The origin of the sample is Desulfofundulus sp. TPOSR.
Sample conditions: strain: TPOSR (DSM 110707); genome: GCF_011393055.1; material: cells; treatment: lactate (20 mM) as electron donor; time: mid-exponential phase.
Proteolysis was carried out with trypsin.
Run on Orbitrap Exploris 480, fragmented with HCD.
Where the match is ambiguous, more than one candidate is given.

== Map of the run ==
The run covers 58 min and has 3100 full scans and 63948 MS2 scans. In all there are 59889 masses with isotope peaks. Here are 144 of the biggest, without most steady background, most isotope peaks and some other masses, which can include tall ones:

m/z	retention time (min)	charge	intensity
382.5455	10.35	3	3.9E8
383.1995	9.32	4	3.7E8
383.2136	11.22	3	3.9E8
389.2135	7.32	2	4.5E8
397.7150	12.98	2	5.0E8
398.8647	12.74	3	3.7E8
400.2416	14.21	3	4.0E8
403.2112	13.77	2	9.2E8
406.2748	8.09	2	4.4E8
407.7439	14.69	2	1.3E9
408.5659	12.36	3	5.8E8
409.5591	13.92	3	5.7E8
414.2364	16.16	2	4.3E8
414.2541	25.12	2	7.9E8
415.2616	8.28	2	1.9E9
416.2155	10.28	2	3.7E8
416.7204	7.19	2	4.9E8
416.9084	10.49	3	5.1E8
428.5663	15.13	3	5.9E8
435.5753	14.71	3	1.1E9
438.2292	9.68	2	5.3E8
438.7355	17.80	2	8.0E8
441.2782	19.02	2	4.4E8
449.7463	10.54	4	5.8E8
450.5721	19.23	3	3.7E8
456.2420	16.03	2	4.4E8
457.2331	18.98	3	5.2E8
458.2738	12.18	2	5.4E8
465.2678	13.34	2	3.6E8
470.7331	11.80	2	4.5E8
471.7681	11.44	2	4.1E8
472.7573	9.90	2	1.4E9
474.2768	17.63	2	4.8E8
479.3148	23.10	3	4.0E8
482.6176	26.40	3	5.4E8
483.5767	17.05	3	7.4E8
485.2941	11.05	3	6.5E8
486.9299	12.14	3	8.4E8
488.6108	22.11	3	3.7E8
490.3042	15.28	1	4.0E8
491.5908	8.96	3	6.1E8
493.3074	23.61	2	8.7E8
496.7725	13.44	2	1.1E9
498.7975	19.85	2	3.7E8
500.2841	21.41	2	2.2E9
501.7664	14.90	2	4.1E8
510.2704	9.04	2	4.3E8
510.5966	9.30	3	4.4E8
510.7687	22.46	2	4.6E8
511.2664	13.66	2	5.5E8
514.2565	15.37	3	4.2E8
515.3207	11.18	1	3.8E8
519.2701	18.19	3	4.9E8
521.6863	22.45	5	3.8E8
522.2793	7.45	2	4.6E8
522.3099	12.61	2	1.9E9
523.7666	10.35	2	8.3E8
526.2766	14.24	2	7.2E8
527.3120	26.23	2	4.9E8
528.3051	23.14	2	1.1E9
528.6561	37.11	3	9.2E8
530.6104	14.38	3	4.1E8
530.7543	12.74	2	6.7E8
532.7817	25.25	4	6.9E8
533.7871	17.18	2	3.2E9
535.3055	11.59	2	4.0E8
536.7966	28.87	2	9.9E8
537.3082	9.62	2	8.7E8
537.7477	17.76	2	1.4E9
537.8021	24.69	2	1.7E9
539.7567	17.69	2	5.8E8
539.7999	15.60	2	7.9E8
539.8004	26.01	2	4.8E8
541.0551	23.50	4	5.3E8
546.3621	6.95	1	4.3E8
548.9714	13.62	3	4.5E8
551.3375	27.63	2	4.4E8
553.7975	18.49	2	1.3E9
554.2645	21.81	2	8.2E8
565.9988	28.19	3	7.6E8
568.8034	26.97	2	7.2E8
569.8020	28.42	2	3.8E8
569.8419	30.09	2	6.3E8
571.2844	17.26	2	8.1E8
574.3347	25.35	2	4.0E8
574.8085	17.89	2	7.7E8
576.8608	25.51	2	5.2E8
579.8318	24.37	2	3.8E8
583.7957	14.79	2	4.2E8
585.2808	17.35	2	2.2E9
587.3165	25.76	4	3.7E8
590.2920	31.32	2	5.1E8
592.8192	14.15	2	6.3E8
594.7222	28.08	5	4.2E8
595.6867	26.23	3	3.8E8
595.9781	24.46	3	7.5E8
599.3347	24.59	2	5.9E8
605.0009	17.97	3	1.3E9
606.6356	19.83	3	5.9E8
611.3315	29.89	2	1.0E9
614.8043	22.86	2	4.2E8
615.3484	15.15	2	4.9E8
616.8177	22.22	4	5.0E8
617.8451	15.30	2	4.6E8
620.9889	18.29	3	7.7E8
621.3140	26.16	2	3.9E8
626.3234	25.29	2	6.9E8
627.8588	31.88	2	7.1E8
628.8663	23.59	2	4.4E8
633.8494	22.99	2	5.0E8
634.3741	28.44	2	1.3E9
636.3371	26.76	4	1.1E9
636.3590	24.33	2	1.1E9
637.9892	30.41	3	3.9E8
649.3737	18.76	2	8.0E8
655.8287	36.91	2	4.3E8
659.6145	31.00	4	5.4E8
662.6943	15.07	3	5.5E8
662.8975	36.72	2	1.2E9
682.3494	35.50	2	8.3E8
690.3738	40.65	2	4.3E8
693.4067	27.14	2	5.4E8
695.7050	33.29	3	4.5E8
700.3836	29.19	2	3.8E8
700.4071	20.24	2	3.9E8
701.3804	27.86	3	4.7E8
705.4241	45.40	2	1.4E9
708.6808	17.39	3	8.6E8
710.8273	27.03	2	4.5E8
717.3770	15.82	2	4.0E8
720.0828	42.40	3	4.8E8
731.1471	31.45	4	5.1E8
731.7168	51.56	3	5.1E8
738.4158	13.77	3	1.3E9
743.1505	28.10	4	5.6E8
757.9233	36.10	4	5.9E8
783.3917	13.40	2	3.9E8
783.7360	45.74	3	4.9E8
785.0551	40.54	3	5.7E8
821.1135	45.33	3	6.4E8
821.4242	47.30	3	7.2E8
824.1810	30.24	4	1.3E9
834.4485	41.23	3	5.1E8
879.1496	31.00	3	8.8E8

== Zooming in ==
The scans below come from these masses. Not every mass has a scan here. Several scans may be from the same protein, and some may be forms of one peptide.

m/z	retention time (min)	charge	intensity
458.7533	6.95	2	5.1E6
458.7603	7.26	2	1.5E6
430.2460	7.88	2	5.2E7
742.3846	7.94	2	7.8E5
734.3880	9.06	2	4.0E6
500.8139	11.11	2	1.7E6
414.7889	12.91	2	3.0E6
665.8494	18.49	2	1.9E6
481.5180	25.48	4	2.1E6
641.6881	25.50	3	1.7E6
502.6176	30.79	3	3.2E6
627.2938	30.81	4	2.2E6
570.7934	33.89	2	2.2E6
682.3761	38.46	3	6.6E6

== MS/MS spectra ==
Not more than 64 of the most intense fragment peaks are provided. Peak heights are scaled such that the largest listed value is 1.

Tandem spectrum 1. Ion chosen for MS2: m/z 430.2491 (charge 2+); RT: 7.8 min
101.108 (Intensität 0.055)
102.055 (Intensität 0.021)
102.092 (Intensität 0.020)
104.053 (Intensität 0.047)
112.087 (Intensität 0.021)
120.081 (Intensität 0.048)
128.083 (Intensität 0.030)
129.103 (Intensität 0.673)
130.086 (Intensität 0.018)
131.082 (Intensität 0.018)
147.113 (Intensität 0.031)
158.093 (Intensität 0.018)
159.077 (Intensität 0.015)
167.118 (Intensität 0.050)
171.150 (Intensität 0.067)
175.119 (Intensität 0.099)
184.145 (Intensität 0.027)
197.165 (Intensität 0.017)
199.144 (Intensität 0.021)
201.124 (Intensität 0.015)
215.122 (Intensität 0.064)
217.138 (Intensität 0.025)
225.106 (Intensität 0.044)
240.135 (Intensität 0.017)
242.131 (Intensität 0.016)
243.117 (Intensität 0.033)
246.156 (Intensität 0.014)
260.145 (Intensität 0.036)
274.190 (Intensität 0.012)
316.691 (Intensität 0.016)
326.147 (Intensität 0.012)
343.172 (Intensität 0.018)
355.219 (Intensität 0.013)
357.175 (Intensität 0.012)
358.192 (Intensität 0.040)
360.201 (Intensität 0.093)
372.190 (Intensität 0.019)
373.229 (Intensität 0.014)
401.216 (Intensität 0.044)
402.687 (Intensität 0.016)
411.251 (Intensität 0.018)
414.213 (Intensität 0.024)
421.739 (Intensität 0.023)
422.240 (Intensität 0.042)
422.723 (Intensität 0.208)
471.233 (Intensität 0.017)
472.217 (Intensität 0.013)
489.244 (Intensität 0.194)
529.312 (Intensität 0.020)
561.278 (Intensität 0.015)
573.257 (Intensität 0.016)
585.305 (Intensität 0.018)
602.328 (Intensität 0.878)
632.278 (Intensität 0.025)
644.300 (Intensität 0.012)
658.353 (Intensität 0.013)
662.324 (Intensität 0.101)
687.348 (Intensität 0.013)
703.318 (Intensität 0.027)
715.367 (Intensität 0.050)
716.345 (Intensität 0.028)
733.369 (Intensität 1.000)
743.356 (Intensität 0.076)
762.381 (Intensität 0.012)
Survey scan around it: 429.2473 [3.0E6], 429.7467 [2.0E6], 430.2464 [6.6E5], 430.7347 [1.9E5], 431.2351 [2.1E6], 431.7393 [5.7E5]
Annotated peaks: no assignments
Peptide candidates: no confident match

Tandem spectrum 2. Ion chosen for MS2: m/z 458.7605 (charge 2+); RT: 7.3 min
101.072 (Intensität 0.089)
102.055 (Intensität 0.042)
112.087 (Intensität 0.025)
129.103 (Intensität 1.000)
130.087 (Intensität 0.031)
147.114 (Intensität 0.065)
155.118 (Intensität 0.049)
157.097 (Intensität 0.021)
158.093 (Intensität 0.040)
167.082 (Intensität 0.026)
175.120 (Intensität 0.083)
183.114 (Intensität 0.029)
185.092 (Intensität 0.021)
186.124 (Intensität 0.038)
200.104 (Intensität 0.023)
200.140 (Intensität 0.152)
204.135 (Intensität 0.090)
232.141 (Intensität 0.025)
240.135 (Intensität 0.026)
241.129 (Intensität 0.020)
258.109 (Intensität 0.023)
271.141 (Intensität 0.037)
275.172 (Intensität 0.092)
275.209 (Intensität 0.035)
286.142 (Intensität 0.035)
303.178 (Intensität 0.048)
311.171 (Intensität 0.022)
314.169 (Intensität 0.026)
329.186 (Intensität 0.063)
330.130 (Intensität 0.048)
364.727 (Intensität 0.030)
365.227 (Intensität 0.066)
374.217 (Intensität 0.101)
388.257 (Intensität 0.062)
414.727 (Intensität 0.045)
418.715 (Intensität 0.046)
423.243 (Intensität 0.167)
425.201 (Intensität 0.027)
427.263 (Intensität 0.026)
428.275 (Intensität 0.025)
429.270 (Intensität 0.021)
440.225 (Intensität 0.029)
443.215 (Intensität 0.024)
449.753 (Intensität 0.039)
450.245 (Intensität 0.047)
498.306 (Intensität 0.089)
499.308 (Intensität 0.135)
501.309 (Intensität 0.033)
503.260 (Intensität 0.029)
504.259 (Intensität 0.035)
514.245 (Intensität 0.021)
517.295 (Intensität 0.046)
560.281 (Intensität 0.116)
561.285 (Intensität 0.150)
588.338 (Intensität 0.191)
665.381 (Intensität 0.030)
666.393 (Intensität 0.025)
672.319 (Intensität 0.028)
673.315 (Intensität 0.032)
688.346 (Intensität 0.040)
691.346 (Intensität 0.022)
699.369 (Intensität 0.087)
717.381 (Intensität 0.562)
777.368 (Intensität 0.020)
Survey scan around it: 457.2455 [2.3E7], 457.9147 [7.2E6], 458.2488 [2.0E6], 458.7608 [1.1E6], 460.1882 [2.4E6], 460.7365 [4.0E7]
Annotated peaks: y1 +K = 147.11, y2 +Q = 275.17, y3 +L = 388.26, y4 +E = 517.30, y5 +A = 588.34, y6 +E = 717.38, b2 +KA = 200.14, b3 +E = 329.19, y1-H2O = 129.10, y1-NH3 = 130.09, y6-H2O = 699.37, b2-NH3 = 183.11, b3-H2O = 311.17, prec-H2O 2+ = 449.75, prec-NH3 2+ = 450.25, internal EAE = 330.13, internal EAEL = 443.22, immonium Q = 101.07, immonium E = 102.06
Peptide candidates:
#1 KAEAELQK [0.65]
#2 AKEAELQK [0.35]
These differ by one swap of neighbours.
From: PAS domain S-box-containing protein/diguanylate cyclase (GGDEF) domain-containing protein (SAMN02745219_03126, A0A1M6LEX5, Desulfofundulus thermosubterraneus), if the peptide is right

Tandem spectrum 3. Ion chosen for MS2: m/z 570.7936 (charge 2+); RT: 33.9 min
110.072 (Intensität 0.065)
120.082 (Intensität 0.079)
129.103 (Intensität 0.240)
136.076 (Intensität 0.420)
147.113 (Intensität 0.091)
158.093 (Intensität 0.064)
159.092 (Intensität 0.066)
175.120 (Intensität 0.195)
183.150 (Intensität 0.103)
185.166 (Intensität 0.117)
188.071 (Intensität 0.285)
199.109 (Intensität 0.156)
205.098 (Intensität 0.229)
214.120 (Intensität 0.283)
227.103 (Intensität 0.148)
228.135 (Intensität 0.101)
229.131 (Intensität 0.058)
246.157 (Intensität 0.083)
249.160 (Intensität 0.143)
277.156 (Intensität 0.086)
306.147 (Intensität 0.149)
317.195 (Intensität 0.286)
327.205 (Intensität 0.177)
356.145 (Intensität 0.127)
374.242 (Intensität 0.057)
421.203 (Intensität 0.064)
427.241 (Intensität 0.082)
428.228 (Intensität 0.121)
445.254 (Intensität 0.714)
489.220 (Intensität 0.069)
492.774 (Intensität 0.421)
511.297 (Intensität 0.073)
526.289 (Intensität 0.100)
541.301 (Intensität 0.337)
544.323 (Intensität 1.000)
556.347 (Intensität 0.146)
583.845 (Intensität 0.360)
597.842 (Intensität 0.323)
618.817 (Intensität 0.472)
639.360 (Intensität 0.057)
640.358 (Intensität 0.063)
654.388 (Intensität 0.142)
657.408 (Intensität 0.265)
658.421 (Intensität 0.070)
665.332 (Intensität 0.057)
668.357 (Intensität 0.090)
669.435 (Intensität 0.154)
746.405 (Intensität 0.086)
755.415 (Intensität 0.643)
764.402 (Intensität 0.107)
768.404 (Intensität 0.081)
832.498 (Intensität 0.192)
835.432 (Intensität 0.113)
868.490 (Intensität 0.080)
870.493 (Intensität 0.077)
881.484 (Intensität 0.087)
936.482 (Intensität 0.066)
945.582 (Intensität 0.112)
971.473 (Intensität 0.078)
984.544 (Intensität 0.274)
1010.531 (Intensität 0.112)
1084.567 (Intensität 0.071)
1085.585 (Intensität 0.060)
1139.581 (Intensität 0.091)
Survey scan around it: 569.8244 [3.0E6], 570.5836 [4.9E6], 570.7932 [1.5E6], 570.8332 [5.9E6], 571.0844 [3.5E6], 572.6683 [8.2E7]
Annotated peaks: y1 +W = 205.10, y2 +T = 306.15, b5 = 665.33, b6 +V = 764.40, b7 +A = 835.43, b8 +T = 936.48, immonium F = 120.08, immonium Y = 136.08, immonium W = 159.09
Peptide candidates:
#1 KYEPFVATW [0.90]
From: CRISPR-associated endonuclease Cas1 (cas1, A0A1M6MFC4, Desulfofundulus thermosubterraneus)
Apparently also in the isolation window: VNIVLHGHNPILSDIIVQAAR/4 at m/z 570.58, with y1 = 175.12, b2 = 214.12, y2 = 246.16, y3 = 317.20, b3 = 327.21, y4 = 445.25, y5 = 544.32, y6 = 657.41, b8 = 870.49, b9 = 984.54

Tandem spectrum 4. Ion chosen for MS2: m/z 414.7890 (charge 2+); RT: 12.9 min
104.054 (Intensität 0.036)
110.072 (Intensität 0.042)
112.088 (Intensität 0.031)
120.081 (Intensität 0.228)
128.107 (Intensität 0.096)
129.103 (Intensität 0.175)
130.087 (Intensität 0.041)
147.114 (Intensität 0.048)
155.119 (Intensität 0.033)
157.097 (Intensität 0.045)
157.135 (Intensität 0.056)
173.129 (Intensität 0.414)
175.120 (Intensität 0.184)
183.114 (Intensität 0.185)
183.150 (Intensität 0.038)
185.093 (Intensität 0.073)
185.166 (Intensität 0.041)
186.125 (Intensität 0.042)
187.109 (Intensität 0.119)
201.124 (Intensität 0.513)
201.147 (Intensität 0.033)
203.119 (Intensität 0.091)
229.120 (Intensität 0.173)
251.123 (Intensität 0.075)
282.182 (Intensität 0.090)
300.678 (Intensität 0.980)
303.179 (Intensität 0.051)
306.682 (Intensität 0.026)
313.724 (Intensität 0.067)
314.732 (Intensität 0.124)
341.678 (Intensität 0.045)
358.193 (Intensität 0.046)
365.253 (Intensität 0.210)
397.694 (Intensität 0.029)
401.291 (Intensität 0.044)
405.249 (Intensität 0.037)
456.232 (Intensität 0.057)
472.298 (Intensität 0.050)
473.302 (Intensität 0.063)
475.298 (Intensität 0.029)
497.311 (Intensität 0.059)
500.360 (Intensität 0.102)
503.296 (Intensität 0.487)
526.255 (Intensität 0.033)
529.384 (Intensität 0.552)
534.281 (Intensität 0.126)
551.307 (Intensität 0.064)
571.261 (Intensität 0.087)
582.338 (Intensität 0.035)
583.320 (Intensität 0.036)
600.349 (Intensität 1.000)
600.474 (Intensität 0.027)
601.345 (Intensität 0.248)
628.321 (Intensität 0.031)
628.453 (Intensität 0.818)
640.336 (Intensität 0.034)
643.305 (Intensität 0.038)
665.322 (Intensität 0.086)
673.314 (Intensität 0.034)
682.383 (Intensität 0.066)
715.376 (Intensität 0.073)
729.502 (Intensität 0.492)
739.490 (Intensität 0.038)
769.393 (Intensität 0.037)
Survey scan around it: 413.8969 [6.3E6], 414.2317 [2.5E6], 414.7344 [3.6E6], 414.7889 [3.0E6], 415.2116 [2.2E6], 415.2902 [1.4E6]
Annotated peaks: y1 +K = 147.11, y4 +ILR = 529.38, y5 +V = 628.45, y5 2+ = 314.73, y6 +T = 729.50, y6 2+ = 365.25, b2 +VT = 201.12, y1-H2O = 129.10, y1-NH3 = 130.09, b2-H2O = 183.11, b3-H2O = 282.18, a2 = 173.13, immonium R-NH3 = 112.09
Peptide candidates:
#1 VTVILRK [0.99]
From: Acetyl-CoA carboxylase, carboxyltransferase component (SAMN02745219_00002, A0A1M6A4P3, Desulfofundulus thermosubterraneus)

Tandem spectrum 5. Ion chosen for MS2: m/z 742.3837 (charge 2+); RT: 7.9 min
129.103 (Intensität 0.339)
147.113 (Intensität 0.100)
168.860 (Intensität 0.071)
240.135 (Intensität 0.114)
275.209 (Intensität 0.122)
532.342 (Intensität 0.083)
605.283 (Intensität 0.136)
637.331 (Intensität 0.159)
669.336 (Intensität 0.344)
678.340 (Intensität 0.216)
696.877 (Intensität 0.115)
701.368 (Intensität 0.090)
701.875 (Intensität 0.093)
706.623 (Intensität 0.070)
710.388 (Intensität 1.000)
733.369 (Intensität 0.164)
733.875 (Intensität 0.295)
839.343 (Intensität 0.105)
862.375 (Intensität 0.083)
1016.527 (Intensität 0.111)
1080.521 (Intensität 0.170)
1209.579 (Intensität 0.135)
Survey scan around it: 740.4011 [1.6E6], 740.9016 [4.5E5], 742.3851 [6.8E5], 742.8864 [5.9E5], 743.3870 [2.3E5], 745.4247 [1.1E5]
Annotated peaks: y1 +K = 147.11, y2 +K = 275.21, y4 +KE = 532.34, b6 = 839.34, b8 +LK = 1080.52, b9 +E = 1209.58, b9 2+ = 605.28, b10 2+ +K = 669.34, y1-H2O = 129.10, b8-CH4SO = 1016.53, prec-CH4SO 2+ = 710.39, prec-H2O 2+ = 733.37, prec-NH3 2+ = 733.88
Peptide candidates:
#1 M[Oxidation]DRYQELKEKK [0.98]
From: Acetyl-CoA carboxylase, carboxyltransferase component (SAMN02745219_00002, A0A1M6A4P3, Desulfofundulus thermosubterraneus)

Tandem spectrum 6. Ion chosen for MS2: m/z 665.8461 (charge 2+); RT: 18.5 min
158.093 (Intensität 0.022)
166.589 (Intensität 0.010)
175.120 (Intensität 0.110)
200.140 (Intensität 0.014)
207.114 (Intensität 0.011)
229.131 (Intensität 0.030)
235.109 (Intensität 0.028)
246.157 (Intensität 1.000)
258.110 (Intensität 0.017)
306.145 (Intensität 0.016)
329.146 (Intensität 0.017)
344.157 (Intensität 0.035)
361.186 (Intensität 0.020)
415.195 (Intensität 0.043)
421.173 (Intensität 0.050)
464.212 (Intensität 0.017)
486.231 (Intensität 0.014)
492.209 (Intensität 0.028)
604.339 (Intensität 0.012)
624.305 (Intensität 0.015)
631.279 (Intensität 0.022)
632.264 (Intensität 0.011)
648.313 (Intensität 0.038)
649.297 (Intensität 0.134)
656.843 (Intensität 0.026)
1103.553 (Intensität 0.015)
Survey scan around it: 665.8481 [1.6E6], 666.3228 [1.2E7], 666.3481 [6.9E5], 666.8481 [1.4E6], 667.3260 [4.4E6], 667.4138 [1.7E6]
Annotated peaks: y5 = 604.34, y9 = 1103.55, a2 = 200.14, prec-H2O 2+ = 656.84
Peptide candidates:
#1 QVEEQIESIQK [0.60]
From: CRISPR-associated endonuclease Cas1 (cas1, A0A1M6MFC4, Desulfofundulus thermosubterraneus), if the peptide is right

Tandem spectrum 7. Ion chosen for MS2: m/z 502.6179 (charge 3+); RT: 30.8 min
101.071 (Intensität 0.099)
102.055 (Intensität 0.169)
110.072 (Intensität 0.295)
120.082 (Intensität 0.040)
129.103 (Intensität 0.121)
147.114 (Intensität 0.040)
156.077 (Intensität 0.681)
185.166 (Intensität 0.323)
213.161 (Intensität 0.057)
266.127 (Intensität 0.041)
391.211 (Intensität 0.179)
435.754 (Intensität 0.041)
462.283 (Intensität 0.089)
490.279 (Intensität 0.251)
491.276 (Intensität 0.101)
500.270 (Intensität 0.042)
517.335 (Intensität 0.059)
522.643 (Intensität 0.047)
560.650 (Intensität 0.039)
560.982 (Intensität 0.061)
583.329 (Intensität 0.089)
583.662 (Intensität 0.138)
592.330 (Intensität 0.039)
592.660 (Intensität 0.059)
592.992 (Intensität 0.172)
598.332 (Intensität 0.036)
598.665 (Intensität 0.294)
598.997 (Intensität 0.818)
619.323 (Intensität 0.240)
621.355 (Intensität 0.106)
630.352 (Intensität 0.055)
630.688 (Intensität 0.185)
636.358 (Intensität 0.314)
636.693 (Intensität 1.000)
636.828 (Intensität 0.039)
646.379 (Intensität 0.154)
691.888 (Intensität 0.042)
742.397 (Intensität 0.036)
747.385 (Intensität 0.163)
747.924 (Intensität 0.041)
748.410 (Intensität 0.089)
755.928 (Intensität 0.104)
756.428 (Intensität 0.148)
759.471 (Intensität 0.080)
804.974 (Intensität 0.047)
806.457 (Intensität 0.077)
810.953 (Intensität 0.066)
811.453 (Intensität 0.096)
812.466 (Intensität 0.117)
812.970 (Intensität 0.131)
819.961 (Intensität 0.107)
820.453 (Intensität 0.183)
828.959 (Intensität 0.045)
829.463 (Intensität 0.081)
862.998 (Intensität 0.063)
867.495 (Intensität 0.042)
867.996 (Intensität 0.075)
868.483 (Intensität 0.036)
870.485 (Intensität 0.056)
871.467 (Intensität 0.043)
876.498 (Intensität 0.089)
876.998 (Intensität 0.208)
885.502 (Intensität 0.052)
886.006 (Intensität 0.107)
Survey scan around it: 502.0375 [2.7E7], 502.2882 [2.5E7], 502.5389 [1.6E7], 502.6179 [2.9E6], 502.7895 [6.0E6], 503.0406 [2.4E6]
Annotated peaks: y1 +K = 147.11, y4 +EKL = 517.34, y5 +E = 646.38, y6 +L = 759.47, b3 +RSF = 391.21, b4 +V = 490.28, b5 +E = 619.32, b6 +Q = 747.39, y1-H2O = 129.10, y7-NH3 2+ = 435.75, y8-NH3 2+ = 500.27, a4 = 462.28, immonium Q = 101.07, immonium E = 102.06, immonium F = 120.08
Peptide candidates:
#1 RSFVEQLEEKLK [0.99]
From: CRISPR-associated endonuclease Cas1 (cas1, A0A1M6MFC4, Desulfofundulus thermosubterraneus)

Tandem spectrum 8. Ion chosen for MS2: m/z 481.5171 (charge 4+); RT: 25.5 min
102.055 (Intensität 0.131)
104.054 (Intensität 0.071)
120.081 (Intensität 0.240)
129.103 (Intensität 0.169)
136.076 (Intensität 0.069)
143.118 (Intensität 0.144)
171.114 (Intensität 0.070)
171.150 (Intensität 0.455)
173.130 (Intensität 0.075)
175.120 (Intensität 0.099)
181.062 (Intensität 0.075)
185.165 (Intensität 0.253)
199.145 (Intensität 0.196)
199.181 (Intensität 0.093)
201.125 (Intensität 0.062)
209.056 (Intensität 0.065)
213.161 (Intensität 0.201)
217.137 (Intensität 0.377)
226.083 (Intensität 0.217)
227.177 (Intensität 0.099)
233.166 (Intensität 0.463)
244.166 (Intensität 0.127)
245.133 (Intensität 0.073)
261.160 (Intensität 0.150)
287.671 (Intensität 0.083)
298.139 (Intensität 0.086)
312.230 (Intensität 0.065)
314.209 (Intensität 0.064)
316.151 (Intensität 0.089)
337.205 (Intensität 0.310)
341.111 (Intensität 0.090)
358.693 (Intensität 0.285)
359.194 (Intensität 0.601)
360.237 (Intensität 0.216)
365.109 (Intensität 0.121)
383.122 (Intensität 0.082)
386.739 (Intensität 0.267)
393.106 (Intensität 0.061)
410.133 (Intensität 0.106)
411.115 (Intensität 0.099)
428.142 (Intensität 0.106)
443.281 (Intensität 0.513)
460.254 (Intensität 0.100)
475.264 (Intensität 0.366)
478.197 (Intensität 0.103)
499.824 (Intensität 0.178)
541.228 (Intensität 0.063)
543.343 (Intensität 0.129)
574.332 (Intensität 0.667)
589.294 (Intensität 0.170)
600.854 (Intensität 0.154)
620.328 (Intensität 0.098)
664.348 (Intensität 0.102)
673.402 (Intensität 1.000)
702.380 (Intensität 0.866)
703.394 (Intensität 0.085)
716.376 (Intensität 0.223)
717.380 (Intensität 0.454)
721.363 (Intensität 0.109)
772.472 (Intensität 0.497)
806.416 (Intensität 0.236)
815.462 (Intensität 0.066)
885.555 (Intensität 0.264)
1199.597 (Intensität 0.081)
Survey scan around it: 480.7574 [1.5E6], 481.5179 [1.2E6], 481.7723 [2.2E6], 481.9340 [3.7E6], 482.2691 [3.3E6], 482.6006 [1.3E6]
Annotated peaks: y2 +PK = 244.17, y9 = 1199.60, y10 2+ +K = 664.35, y11 2+ +N = 721.36, y13 2+ +GI = 806.42, b2 +VV = 199.15, b3 +I = 312.23, y1-H2O = 129.10, a2 = 171.15, immonium E = 102.06, immonium M = 104.05, immonium F = 120.08, immonium Y = 136.08
Peptide candidates:
#1 VVIGINKFQMEYEKPK [0.90]
From: methylmalonyl-CoA mutase (SAMN02745219_00420, A0A1M6BJS7, Desulfofundulus thermosubterraneus)

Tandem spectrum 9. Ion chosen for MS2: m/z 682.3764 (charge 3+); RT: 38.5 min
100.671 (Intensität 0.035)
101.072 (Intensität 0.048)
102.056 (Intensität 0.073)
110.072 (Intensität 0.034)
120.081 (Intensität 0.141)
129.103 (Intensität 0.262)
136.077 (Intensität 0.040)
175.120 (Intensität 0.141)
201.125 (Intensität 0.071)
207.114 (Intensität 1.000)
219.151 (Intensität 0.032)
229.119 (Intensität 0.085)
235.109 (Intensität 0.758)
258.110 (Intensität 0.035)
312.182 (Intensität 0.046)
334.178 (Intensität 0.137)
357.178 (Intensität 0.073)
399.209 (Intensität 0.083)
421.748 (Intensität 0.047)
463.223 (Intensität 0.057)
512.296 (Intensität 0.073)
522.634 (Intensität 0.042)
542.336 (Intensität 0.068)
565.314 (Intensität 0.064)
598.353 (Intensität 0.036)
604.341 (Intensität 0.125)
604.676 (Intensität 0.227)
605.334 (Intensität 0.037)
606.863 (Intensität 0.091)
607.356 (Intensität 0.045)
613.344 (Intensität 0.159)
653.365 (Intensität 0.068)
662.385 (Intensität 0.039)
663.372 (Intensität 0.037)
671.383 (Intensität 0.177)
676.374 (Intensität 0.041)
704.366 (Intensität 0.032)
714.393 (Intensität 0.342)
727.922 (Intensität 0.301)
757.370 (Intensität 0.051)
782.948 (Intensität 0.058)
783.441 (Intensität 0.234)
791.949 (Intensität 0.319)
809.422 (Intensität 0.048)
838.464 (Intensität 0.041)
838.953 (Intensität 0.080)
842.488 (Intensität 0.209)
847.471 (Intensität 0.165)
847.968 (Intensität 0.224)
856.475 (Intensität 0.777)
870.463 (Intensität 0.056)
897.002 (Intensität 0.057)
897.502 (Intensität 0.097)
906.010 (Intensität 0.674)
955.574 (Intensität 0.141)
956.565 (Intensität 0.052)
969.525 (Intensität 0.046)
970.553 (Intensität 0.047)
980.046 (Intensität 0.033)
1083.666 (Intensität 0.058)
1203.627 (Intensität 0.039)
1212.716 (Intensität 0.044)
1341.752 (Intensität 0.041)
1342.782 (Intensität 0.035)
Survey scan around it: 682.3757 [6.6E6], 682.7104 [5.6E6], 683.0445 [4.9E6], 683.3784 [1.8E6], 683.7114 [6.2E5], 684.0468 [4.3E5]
Annotated peaks: y1 +R = 175.12, y2 +H = 312.18, y3 +S = 399.21, y4 +I = 512.30, y5 +T = 613.34, y6 +T = 714.39, y7 +K = 842.49, y7 2+ = 421.75, y8 +L = 955.57, y9 +K = 1083.67, y9 2+ = 542.34, y10 +E = 1212.72, y10 2+ = 606.86, y11 +E = 1341.75, y11 2+ = 671.38, y12 2+ +L = 727.92, y13 2+ +Q = 791.95, y14 2+ +E = 856.48, y15 2+ +V = 906.01, y15 3+ = 604.34, y16 3+ +F = 653.37, b2 +SF = 235.11, b3 +V = 334.18, b4 +E = 463.22, b6 +QL = 704.37, b10 = 1203.63, y10-NH3 2+ = 598.35, y11-H2O 2+ = 662.39, y13-H2O 2+ = 782.95, y13-NH3 2+ = 783.44, y14-H2O 2+ = 847.47, y14-NH3 2+ = 847.97, y15-H2O 2+ = 897.00, y15-NH3 2+ = 897.50, a2 = 207.11, prec-H2O 3+ = 676.37, internal IS = 201.13, internal VE = 229.12, internal EQ = 258.11, internal VEQ = 357.18, immonium Q = 101.07, immonium E = 102.06, immonium H = 110.07, immonium F = 120.08, y15 3+ isotope = 604.68
Peptide candidates:
#1 SFVEQLEEKLKTTISHR [0.99]
From: CRISPR-associated endonuclease Cas1 (cas1, A0A1M6MFC4, Desulfofundulus thermosubterraneus)

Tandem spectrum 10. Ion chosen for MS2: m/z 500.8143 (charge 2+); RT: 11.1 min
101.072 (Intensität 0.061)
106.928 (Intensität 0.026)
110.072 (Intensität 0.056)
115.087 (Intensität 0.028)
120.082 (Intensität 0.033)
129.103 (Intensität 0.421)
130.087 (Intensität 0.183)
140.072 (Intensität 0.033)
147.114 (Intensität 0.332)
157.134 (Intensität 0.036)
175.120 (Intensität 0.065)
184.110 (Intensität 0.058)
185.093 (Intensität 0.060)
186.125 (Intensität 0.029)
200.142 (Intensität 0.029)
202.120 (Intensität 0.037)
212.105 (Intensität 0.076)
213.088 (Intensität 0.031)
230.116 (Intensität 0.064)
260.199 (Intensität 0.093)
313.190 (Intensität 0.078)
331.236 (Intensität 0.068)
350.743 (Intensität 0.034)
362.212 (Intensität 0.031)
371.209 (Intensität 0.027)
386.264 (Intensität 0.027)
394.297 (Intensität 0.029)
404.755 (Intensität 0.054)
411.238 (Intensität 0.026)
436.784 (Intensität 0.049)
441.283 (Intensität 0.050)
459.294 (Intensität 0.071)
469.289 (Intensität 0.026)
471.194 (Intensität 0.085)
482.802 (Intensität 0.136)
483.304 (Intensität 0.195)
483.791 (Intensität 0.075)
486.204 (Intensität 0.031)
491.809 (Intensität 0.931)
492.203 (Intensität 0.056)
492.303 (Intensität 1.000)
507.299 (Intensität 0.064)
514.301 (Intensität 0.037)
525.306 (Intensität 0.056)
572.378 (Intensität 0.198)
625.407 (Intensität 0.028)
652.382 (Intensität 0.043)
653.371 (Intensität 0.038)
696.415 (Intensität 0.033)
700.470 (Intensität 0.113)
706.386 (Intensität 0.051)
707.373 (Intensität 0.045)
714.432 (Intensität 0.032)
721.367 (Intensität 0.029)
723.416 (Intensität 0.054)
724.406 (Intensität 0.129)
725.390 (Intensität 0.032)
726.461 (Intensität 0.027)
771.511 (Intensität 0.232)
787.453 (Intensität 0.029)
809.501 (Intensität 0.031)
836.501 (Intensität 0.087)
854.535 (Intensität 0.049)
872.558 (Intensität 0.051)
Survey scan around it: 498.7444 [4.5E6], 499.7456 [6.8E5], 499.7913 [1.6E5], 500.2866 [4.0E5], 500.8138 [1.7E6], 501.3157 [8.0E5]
Annotated peaks: y1 +K = 147.11, y2 +L = 260.20, y3 +A = 331.24, y4 +Q = 459.29, y5 +L = 572.38, y6 +K = 700.47, y6 2+ = 350.74, y7 +A = 771.51, y7 2+ = 386.26, y8 +T = 872.56, y8 2+ = 436.78, b2 +QT = 230.12, y1-H2O = 129.10, y1-NH3 = 130.09, y4-H2O = 441.28, y8-H2O = 854.54, b2-H2O = 212.11, b2-NH3 = 213.09, b4-H2O = 411.24, b5-NH3 = 525.31, b6-H2O = 652.38, b6-NH3 = 653.37, b7-H2O = 723.42, b7-NH3 = 724.41, b7-H2O 2+ = 362.21, b8-H2O = 836.50, a1 = 101.07, a2 = 202.12, prec-H2O 2+ = 491.81, prec-NH3 2+ = 492.30, internal AK = 200.14, internal LQA = 313.19
Peptide candidates:
#1 QTAKLQALK [0.99]
From: methylmalonyl-CoA mutase (SAMN02745219_00420, A0A1M6BJS7, Desulfofundulus thermosubterraneus)

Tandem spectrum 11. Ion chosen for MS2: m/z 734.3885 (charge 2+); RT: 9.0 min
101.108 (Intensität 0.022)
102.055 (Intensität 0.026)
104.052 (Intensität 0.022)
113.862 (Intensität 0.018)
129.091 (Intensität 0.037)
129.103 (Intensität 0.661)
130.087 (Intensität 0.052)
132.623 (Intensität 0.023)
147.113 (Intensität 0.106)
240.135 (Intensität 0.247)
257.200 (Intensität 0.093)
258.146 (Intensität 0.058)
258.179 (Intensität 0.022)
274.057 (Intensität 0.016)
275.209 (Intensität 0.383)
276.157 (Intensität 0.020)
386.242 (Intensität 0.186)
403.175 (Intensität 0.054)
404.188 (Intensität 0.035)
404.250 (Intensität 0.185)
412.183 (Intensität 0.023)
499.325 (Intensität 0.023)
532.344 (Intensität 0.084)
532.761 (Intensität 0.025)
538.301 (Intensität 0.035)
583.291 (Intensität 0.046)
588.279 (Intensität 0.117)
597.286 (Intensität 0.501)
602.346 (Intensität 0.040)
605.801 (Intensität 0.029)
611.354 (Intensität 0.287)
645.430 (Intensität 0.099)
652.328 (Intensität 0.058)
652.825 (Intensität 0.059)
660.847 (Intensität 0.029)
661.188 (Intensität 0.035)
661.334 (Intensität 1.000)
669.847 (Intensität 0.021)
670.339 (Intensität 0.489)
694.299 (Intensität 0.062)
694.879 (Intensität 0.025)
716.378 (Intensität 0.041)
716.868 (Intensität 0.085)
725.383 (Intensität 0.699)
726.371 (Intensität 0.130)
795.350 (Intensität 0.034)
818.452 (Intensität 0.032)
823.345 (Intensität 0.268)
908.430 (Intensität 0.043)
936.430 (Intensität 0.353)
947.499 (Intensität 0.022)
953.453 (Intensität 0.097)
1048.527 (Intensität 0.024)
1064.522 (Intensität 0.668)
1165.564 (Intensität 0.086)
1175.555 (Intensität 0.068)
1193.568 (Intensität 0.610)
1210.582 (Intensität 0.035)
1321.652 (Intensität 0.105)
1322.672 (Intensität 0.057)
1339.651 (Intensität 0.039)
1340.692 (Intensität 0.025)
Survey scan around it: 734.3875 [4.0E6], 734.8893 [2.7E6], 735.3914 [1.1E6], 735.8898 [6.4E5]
Compared with scan 5, the neutral mass is about 15.99 Da lighter. The peaks in common include that scan's y1, y2 and y4. Moved by the same mass, divided by the ion's charge: that scan's b6 to 823.35, b8 to 1064.52, b9 to 1193.57, b9 2+ to 597.29, b10 2+ to 661.33.
Annotated peaks: y1 +K = 147.11, y2 +K = 275.21, y3 +E = 404.25, y4 +K = 532.34, y5 +L = 645.43, y9 2+ = 611.35, b3 +MDR = 403.18, b5 +YQ = 694.30, b6 +E = 823.35, b7 +L = 936.43, b8 +K = 1064.52, b8 2+ = 532.76, b9 +E = 1193.57, b9 2+ = 597.29, b10 +K = 1321.65, b10 2+ = 661.33, y1-H2O = 129.10, y1-NH3 = 130.09, y2-H2O = 257.20, y2-NH3 = 258.18, y3-H2O = 386.24, y9-H2O 2+ = 602.35, b9-H2O = 1175.56, b9-H2O 2+ = 588.28, b10-H2O 2+ = 652.33, b10-NH3 2+ = 652.83, a6 = 795.35, a7 = 908.43, a9 = 1165.56, prec-H2O 2+ = 725.38, internal KE-H2O = 240.14, internal KE = 258.15, internal LKEK = 499.33, immonium K = 101.11, immonium E = 102.06, immonium M = 104.05
Peptide candidates:
#1 MDRYQELKEKK [0.99]
From: Acetyl-CoA carboxylase, carboxyltransferase component (SAMN02745219_00002, A0A1M6A4P3, Desulfofundulus thermosubterraneus)

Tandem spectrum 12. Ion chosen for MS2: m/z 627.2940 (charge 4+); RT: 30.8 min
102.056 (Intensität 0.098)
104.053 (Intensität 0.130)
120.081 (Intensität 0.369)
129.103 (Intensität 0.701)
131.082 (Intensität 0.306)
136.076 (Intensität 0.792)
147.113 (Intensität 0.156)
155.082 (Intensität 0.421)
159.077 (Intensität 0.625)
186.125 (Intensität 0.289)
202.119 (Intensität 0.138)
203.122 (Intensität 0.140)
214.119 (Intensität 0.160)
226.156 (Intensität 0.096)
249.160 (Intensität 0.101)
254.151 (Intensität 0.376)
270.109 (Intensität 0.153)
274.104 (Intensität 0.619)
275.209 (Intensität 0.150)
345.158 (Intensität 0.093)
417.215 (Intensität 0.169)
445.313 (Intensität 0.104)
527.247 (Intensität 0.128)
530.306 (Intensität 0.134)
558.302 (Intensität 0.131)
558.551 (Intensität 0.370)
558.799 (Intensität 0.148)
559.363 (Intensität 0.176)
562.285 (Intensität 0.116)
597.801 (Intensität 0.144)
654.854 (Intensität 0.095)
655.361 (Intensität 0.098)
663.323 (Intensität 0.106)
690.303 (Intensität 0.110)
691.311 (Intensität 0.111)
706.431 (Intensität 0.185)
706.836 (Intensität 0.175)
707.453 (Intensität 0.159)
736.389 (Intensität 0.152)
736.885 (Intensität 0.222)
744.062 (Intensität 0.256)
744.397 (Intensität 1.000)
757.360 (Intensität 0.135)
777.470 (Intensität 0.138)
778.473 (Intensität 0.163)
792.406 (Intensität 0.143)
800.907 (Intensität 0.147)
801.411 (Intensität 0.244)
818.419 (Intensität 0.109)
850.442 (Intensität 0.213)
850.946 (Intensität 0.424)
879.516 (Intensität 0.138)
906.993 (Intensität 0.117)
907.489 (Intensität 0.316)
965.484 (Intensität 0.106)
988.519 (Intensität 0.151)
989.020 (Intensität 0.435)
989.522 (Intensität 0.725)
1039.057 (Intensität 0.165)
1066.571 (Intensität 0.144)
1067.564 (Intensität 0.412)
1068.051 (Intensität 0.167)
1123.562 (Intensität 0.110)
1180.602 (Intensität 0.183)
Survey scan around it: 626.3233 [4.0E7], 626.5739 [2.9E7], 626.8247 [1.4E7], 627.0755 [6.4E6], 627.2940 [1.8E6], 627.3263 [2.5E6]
Annotated peaks: y1 +K = 147.11, y2 +K = 275.21, y7 = 818.42, y8 +F = 965.48, y10 +GT = 1123.56, y10 2+ = 562.29, y11 2+ +A = 597.80, y12 2+ +M = 663.32, y13 2+ +S = 706.84, y14 2+ +T = 757.36, b2 +NV = 214.12, b3 +M = 345.16, y1-H2O = 129.10, a2 = 186.13, immonium E = 102.06, immonium M = 104.05, immonium F = 120.08, immonium Y = 136.08
Peptide candidates:
#1 NVMVAAEDYTSMAGTFGEYHGKK [0.99]
From: Acetyl-CoA carboxylase, carboxyltransferase component (SAMN02745219_00002, A0A1M6A4P3, Desulfofundulus thermosubterraneus)

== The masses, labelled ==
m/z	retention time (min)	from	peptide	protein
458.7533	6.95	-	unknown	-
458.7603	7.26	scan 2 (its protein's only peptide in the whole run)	KAEAELQK (uncertain)	PAS domain S-box-containing protein/diguanylate cyclase (GGDEF) domain-containing protein (A0A1M6LEX5), if the peptide is right (rests on one peptide)
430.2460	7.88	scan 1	unknown	-
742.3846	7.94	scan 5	M[Oxidation]DRYQELKEKK	Acetyl-CoA carboxylase, carboxyltransferase component (A0A1M6A4P3)
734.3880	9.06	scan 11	MDRYQELKEKK	Acetyl-CoA carboxylase, carboxyltransferase component (A0A1M6A4P3)
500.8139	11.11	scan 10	QTAKLQALK	methylmalonyl-CoA mutase (A0A1M6BJS7)
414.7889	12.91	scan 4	VTVILRK	Acetyl-CoA carboxylase, carboxyltransferase component (A0A1M6A4P3)
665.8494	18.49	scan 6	QVEEQIESIQK (uncertain)	cas1, if the peptide is right
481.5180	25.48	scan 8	VVIGINKFQMEYEKPK	methylmalonyl-CoA mutase (A0A1M6BJS7)
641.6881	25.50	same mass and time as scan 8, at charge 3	VVIGINKFQMEYEKPK	methylmalonyl-CoA mutase (A0A1M6BJS7)
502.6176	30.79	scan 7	RSFVEQLEEKLK	cas1
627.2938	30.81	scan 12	NVMVAAEDYTSMAGTFGEYHGKK	Acetyl-CoA carboxylase, carboxyltransferase component (A0A1M6A4P3)
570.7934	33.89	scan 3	KYEPFVATW	cas1
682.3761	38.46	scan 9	SFVEQLEEKLKTTISHR	cas1

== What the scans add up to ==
- Scans 3, 7 and 9: 3 peptides of CRISPR-associated endonuclease Cas1 (cas1, A0A1M6MFC4, Desulfofundulus thermosubterraneus). These scans cover residues 278-295 and 323-331 of its 331 residues. Scan 6 may belong here too.
- Scans 4, 5, 11 and 12: 3 peptides of Acetyl-CoA carboxylase, carboxyltransferase component (SAMN02745219_00002, A0A1M6A4P3, Desulfofundulus thermosubterraneus). These scans cover residues 1-11, 84-106 and 393-399 of its 513 residues.
- Scans 8 and 10: 2 peptides of methylmalonyl-CoA mutase (SAMN02745219_00420, A0A1M6BJS7, Desulfofundulus thermosubterraneus). These scans cover residues 461-476 and 489-497 of its 556 residues.